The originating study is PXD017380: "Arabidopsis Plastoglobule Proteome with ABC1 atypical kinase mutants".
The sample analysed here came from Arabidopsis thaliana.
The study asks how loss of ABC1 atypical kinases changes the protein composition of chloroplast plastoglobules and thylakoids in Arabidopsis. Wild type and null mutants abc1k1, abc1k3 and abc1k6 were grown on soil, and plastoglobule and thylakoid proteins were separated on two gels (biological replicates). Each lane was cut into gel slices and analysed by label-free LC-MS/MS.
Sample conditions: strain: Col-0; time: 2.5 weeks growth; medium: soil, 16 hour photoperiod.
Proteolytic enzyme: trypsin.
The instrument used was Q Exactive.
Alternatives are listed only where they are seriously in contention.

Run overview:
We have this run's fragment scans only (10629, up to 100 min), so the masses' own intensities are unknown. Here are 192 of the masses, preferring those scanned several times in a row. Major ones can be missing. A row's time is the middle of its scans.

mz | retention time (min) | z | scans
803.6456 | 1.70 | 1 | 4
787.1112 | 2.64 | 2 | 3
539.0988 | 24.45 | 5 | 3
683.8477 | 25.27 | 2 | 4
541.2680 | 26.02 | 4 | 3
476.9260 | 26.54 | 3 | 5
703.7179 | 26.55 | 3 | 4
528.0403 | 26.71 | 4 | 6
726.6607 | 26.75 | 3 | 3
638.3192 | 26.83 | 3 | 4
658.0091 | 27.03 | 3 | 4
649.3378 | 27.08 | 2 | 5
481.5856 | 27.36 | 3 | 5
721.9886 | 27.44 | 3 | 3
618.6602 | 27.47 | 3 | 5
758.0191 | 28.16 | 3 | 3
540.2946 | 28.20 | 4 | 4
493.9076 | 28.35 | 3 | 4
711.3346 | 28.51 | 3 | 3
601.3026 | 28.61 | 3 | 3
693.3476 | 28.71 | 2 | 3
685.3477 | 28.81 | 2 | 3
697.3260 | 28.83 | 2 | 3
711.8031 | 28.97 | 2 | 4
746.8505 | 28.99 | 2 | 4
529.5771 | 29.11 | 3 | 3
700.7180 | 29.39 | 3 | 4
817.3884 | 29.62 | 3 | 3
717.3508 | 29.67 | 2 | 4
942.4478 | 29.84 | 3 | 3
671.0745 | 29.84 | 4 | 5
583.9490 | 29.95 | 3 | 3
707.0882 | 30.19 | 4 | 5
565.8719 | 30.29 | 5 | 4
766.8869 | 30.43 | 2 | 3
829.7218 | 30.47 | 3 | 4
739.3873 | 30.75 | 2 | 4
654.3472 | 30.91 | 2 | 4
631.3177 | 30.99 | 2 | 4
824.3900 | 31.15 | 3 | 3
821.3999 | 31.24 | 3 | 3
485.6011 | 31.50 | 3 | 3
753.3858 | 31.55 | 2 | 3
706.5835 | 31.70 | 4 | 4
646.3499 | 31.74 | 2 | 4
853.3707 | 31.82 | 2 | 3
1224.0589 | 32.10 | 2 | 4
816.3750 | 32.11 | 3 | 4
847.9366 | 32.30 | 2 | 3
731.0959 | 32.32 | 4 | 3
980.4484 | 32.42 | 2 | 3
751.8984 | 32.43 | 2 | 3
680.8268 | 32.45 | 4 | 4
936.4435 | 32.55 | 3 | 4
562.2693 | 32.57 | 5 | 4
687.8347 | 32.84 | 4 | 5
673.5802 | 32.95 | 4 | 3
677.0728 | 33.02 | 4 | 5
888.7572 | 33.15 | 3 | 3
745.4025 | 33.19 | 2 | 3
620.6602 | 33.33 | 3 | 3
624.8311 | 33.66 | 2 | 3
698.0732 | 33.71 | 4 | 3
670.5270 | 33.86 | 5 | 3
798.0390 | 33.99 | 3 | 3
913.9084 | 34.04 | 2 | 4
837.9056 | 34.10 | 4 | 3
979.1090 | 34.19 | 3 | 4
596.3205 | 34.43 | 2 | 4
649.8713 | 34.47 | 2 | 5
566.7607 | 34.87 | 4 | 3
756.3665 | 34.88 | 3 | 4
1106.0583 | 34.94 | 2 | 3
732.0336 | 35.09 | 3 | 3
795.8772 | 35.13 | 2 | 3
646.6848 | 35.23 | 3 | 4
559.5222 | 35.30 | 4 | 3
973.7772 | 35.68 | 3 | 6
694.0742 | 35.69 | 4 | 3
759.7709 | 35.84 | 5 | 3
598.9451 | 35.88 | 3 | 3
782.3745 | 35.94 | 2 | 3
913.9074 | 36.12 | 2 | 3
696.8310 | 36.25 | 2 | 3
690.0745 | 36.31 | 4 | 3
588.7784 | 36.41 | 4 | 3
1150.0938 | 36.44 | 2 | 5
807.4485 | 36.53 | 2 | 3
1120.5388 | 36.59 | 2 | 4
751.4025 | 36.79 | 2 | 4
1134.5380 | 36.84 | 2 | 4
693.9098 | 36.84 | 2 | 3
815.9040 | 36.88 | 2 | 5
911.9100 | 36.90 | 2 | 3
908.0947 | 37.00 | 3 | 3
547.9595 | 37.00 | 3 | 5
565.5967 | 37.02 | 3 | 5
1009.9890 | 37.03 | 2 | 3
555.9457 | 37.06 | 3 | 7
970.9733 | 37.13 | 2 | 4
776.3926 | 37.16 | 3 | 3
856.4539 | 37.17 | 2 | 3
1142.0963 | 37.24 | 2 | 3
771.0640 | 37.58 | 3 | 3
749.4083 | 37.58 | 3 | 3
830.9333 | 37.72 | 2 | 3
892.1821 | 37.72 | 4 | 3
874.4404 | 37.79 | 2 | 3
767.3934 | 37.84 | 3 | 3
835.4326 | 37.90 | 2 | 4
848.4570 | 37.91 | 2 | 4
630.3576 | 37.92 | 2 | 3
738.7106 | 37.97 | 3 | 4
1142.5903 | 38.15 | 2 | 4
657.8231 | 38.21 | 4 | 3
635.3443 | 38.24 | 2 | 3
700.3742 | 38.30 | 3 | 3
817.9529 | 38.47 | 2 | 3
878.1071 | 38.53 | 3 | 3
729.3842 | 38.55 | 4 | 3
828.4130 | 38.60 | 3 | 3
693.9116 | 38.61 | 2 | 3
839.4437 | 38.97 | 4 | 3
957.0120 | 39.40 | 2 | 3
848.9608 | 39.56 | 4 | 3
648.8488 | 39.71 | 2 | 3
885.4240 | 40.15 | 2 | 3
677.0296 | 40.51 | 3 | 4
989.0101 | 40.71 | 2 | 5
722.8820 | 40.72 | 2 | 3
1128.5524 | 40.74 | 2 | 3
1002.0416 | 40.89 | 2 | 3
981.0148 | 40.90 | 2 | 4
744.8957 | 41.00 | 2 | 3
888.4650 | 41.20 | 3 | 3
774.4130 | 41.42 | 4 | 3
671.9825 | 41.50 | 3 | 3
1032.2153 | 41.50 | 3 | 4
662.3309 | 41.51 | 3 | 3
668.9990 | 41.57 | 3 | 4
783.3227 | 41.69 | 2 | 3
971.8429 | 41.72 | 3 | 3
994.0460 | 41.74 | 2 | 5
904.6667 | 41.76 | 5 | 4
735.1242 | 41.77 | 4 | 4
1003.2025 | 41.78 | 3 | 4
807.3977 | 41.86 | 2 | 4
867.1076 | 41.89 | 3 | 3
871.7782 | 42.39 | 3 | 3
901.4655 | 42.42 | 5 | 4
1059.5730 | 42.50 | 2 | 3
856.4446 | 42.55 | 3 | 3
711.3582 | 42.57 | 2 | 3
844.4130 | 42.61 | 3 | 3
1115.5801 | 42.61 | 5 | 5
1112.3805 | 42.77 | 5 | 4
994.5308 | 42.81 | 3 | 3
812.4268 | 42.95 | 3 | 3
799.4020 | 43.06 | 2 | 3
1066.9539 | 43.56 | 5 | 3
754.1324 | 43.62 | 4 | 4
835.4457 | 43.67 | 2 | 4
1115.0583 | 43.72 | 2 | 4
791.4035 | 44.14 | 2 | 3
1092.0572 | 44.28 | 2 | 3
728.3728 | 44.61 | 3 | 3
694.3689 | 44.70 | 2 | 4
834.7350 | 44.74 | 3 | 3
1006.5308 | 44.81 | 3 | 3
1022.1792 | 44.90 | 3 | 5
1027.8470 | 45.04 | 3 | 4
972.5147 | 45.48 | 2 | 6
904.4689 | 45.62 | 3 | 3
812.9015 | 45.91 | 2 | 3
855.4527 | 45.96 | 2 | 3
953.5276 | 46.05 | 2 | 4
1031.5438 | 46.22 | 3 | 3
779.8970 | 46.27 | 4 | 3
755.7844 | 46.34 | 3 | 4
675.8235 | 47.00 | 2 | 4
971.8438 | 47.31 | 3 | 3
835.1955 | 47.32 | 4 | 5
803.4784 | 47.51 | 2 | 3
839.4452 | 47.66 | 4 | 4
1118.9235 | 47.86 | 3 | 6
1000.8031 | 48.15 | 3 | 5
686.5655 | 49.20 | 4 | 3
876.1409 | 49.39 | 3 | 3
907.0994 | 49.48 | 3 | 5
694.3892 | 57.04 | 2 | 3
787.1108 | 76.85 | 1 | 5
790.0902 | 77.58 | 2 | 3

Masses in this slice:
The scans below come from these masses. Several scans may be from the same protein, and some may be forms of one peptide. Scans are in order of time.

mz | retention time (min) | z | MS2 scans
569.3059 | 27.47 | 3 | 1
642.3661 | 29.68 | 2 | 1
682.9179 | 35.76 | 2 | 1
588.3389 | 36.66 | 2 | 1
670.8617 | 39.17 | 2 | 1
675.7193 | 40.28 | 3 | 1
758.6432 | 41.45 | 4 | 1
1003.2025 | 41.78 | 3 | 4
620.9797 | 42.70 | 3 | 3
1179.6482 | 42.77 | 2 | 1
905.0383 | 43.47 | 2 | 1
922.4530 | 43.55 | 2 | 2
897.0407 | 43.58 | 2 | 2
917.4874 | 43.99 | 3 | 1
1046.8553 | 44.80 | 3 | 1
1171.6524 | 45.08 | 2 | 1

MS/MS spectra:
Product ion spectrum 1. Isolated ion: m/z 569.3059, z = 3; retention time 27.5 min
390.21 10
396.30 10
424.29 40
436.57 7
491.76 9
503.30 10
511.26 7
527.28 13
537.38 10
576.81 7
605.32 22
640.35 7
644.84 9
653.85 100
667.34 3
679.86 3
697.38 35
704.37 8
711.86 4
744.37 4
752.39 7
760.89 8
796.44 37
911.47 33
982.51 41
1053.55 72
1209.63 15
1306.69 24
Best hit: IANTPGVAADVGHINTR [0.99]
Ions assigned:
* 653.85 = y13++
* 1053.55 = y10
* 982.51 = y9
* 796.44 = y7
* 697.38 = y6
* 911.47 = y8
* 1306.69 = y13
* 605.32 = y12++
* 1209.63 = y12
* 527.28 = y10++
* 390.21 = y3
* 503.30 = y4
* 644.84 = y13-H2O++
* 491.76 = y9++
* 704.37 = y14++
* 752.39 = y15-H2O++
* 576.81 = y11++
* 640.35 = y5

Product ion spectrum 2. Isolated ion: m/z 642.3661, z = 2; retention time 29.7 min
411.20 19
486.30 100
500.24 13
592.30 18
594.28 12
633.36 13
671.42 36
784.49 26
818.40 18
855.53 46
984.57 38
Best hit: EGLEALK[Carbamidomethyl]PELK [0.75]
Ions assigned:
* 486.30 = y4
* 855.53 = y7
* 984.57 = y8
* 671.42 = y5
* 784.49 = y6
* 500.24 = b5
* 633.36 = p-H2O++

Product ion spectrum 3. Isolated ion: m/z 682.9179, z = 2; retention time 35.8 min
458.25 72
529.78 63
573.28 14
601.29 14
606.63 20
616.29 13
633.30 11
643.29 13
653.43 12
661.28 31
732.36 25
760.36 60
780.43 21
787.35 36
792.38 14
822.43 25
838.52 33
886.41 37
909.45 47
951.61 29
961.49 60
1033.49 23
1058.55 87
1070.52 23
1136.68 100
Best hit: KVAILGAAGGIGQPL [0.65]
Ions assigned:
* 1136.68 = b13
* 838.52 = b10
* 951.61 = b11
* 653.43 = b7

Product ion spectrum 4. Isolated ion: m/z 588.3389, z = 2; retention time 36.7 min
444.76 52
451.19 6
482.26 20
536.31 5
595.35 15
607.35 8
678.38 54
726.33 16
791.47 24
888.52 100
Best hit: STVPIAAEIFK [0.99]
Ions assigned:
* 888.52 = y8
* 678.38 = y6
* 791.47 = y7
* 482.26 = int. PIAAE
* 595.35 = int. PIAAEI
* 607.35 = y5
* 536.31 = y4

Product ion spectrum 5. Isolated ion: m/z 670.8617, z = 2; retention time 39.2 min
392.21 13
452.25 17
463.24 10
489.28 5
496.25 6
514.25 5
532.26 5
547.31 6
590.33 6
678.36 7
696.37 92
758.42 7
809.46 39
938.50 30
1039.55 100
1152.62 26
Best hit: STITELPFFASK [0.99]
Ions assigned:
* 1039.55 = y9
* 696.37 = y6
* 809.46 = y7
* 938.50 = y8
* 1152.62 = y10
* 452.25 = y4
* 678.36 = y6-H2O
* 514.25 = b5-H2O
* 532.26 = b5

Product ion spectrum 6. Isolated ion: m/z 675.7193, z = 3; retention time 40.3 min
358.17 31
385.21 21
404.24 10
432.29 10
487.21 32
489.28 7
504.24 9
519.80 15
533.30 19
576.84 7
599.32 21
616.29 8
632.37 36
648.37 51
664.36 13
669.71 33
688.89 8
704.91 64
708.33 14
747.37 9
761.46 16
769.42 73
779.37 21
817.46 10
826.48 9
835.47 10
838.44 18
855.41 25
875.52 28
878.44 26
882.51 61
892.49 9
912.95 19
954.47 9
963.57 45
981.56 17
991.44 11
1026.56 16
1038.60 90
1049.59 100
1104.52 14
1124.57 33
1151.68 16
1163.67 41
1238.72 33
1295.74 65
Best hit: QFVEILGSLGVIHVETVGK [0.99]
Ions assigned:
* 1038.60 = y10
* 769.42 = y7
* 1295.74 = y13
* 704.91 = y14++
* 882.51 = y8
* 648.37 = y13++
* 963.57 = y9-H2O
* 632.37 = y6
* 1238.72 = y12
* 669.71 = p-H2O+++
* 487.21 = b4-NH3
* 358.17 = b3-NH3
* 875.52 = y17++
* 599.32 = b5-H2O
* 385.21 = y7++
* 533.30 = y5
* 981.56 = y9
* 1026.56 = b10-H2O
* 761.46 = y15++
* 1151.68 = y11
* 519.80 = y10++
* 817.46 = y16-NH3++
* 404.24 = y4
* 504.24 = b4
* 688.89 = b13-NH3++

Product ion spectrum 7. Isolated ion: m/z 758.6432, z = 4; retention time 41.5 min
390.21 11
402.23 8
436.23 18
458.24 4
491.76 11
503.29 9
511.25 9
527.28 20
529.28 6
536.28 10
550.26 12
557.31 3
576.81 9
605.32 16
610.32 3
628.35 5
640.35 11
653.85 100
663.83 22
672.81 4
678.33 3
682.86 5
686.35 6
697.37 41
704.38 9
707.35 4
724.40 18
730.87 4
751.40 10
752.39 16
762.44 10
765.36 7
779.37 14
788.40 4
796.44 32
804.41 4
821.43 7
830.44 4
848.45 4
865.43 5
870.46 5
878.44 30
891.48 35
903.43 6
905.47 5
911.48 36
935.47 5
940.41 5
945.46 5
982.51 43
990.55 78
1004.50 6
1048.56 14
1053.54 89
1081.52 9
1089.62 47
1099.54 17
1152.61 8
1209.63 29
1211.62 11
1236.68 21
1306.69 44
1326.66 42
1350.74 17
Best hit: unknown

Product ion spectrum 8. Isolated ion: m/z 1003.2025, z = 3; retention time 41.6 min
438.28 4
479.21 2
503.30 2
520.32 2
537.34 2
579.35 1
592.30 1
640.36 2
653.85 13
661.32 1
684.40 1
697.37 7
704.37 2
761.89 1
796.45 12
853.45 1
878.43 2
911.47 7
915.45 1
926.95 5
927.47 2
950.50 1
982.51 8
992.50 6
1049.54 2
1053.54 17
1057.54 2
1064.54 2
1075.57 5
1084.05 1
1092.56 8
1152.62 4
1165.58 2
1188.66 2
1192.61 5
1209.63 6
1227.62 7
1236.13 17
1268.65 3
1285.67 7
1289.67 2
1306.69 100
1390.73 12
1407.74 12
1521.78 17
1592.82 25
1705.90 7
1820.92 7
Compared with scan 1, this peptide measures about 1301.69 Da heavier. Recurring here: scan 1's y7, y8, y9, y10, y12, y13, y13++ and y14++.
Best hit: LNPLVSSLSLYDIANTPGVAADVGHINTR [0.99]
Ions assigned:
* 1306.69 = y13
* 1592.82 = y16
* 1236.13 = y24++
* 1521.78 = y15
* 1053.54 = y10
* 653.85 = y13++
* 1407.74 = y14
* 1390.73 = y27++
* 796.45 = y7
* 982.51 = y9
* 1092.56 = y21++
* 1820.92 = y18
* 1227.62 = y24-NH3++
* 1705.90 = y17
* 911.47 = y8
* 697.37 = y6
* 1285.67 = y25++
* 992.50 = y19++
* 1209.63 = y12
* 1192.61 = y23++
* 1152.62 = y11
* 438.28 = b4
* 537.34 = b5
* 503.30 = y4
* 1289.67 = y13-NH3
* 704.37 = y14++
* 479.21 = int. SLYD
* 640.36 = y5
* 1084.05 = y21-NH3++
* 853.45 = y17++

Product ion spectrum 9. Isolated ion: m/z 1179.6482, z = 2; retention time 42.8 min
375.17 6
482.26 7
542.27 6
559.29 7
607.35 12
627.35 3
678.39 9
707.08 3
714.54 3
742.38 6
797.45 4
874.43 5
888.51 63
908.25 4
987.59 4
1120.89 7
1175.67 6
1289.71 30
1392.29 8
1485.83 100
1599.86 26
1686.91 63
Against scan 4, the neutral mass is about 1182.62 Da heavier. Recurring here: scan 4's y5, y6 and y8.
Best hit: ALINM[Oxidation]ISNPVNSTVPIAAEIFK [0.90]
Ions assigned:
* 1485.83 = y14
* 888.51 = y8
* 1686.91 = y16
* 1289.71 = y12
* 1599.86 = y15
* 607.35 = y5
* 678.39 = y6
* 482.26 = int. PIAAE
* 559.29 = b5
* 1175.67 = y11
* 375.17 = int. INM[Oxidation]
* 542.27 = b5-NH3
* 742.38 = b7-NH3
* 987.59 = y9

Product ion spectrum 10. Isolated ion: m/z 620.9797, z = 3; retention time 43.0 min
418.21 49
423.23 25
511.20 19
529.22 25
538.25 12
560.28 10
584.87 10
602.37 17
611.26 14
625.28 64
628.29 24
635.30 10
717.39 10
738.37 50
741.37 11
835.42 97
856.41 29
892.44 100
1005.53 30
Best hit: NGVEEVLDLGPLSDFEK [0.99]
Ions assigned:
* 892.44 = y8
* 835.42 = y7
* 625.28 = y5
* 738.37 = y6
* 418.21 = y7++
* 1005.53 = y9
* 856.41 = b8
* 529.22 = b5
* 423.23 = y3
* 628.29 = b6
* 611.26 = b6-NH3
* 538.25 = y4
* 741.37 = b7

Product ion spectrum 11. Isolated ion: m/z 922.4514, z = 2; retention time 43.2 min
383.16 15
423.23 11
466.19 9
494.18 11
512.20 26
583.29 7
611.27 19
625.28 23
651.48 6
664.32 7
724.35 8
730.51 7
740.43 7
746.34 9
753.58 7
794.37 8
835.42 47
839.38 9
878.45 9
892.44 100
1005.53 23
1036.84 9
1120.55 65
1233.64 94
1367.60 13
Compared with scan 10, this peptide measures about 17.03 Da lighter. Recurring here: that scan's y3, y5, y7, y8 and y9. Moved by the same mass: scan 10's b5 to 512.20, b6 to 611.27, b7 to 724.35, b8 to 839.38.
Best hit: N[Ammonia-loss]GVEEVLDLGPLSDFEK [0.70]
Ions assigned:
* 892.44 = y8
* 1233.64 = y11
* 1120.55 = y10
* 835.42 = y7
* 512.20 = b5
* 625.28 = y5
* 1005.53 = y9
* 611.27 = b6
* 383.16 = b4
* 423.23 = y3
* 839.38 = b8
* 724.35 = b7

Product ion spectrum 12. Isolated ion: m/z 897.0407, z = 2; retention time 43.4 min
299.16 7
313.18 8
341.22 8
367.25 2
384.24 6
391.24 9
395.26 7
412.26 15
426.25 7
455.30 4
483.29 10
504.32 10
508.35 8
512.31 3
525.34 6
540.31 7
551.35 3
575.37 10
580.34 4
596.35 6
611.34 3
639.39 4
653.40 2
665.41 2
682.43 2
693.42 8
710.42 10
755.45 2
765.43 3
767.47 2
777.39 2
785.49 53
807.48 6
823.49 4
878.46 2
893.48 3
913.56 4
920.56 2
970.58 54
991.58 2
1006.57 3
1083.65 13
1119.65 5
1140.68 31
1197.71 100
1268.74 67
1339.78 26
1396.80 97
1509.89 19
Best hit: VAILGAAGGIGQPLALLMK [0.99]
Ions assigned:
* 1197.71 = y12
* 1396.80 = y15
* 1268.74 = y13
* 970.58 = y9
* 785.49 = y7
* 1140.68 = y11
* 1339.78 = y14
* 1509.89 = y16
* 1083.65 = y10
* 504.32 = y4
* 710.42 = b9
* 575.37 = y5
* 391.24 = y3
* 508.35 = int. PLALL
* 525.34 = b6
* 639.39 = int. PLALLM
* 913.56 = y8
* 653.40 = b8
* 755.45 = y16++
* 682.43 = a9

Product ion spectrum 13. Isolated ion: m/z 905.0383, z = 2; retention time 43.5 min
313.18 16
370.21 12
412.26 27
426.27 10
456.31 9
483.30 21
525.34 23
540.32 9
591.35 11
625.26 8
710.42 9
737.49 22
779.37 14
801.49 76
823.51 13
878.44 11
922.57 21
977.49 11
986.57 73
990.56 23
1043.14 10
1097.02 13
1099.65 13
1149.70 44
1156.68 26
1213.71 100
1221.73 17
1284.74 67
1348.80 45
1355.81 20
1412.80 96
Relative to scan 12, this peptide measures about 16.00 Da heavier. Shared peaks include scan 12's b6 and b9. Shifted by that mass: scan 12's y5 to 591.35, y7 to 801.49, y9 to 986.57, y10 to 1099.65, y11 to 1156.68.
Best hit: VAILGAAGGIGQPLALLM[Oxidation]K [0.90]
Ions assigned:
* 1213.71 = y12
* 1412.80 = y15
* 801.49 = y7
* 986.57 = y9
* 1284.74 = y13
* 1348.80 = y15-CH4SO
* 1149.70 = y12-CH4SO
* 1156.68 = y11
* 990.56 = b12-H2O
* 525.34 = b6
* 737.49 = y7-CH4SO
* 922.57 = y9-CH4SO
* 823.51 = b10
* 1099.65 = y10
* 591.35 = y5
* 710.42 = b9

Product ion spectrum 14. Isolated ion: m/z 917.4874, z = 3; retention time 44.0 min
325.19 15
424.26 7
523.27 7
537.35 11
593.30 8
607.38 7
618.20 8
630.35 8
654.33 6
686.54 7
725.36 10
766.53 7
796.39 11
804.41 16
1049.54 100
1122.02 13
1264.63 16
Compared with scan 8, this peptide measures about 257.15 Da lighter. The peaks in common include scan 8's b5. Shifted by that mass: scan 8's y8 to 654.33 (y6 here), y9 to 725.36 (y7 here), y10 to 796.39 (y8 here), y13 to 1049.54 (y11 here), y15 to 1264.63 (y13 here).
Best hit: LNPLVSSLSLYDIANTPGVAADVGHIN [0.90]
Ions assigned:
* 1049.54 = y11
* 1264.63 = y13
* 325.19 = b3
* 537.35 = b5
* 796.39 = y8
* 725.36 = y7
* 654.33 = y6

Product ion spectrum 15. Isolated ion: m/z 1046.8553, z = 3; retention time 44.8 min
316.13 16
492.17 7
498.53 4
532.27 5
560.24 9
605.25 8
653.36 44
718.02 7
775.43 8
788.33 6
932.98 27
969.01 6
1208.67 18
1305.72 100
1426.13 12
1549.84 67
Best hit: no confident match

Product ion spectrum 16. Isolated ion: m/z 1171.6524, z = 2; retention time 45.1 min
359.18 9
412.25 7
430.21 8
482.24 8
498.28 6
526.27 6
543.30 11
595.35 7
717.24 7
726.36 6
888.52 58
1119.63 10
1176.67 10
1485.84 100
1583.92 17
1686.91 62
Against scan 9, the neutral mass is about 15.99 Da lighter. The peaks in common include that scan's y8, y14 and y16. Moved by the same mass: that scan's b5 to 543.30.
Best hit: ALINMISNPVNSTVPIAAEIFK [0.60]
Ions assigned:
* 1485.84 = y14
* 1686.91 = y16
* 888.52 = y8
* 543.30 = b5
* 359.18 = int. INM
* 526.27 = b5-NH3

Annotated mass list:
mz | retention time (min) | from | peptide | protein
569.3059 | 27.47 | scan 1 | IANTPGVAADVGHINTR | At1g53240 (or a close relative)
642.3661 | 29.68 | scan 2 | EGLEALK[Carbamidomethyl]PELK (uncertain) | At1g53240, if the peptide is right
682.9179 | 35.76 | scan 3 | KVAILGAAGGIGQPL (uncertain) | At1g53240 (or a close relative), if the peptide is right
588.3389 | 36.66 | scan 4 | STVPIAAEIFK | At1g53240 (or a close relative)
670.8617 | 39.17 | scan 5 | STITELPFFASK | At1g53240 (or a close relative)
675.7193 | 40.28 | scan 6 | QFVEILGSLGVIHVETVGK | GrpE protein homolog (Q9XQC7)
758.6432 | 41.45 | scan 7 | unknown | -
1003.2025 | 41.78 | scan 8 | LNPLVSSLSLYDIANTPGVAADVGHINTR | At1g53240 (or a close relative)
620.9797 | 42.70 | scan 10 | NGVEEVLDLGPLSDFEK | At1g53240 (or a close relative)
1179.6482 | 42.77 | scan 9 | ALINM[Oxidation]ISNPVNSTVPIAAEIFK | At1g53240
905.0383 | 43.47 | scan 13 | VAILGAAGGIGQPLALLM[Oxidation]K | At1g53240
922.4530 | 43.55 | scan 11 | N[Ammonia-loss]GVEEVLDLGPLSDFEK (uncertain) | At1g53240 (or a close relative), if the peptide is right
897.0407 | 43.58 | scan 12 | VAILGAAGGIGQPLALLMK | At1g53240
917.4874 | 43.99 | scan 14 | LNPLVSSLSLYDIANTPGVAADVGHIN | At1g53240 (or a close relative)
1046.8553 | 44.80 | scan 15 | unknown | -
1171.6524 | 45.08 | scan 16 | ALINMISNPVNSTVPIAAEIFK (uncertain) | At1g53240, if the peptide is right

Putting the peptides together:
- Scans 1, 4, 5, 8, 9, 10, 12, 13 and 14: 8 peptides of Malate dehydrogenase 1, mitochondrial (At1g53240, Q9ZP06). These scans cover residues 32-79, 140-161, 285-296 and 302-318 of its 341 residues. 6 of the peptides could also come from a close relative. Scans 2, 3, 11 and 16 may belong here too.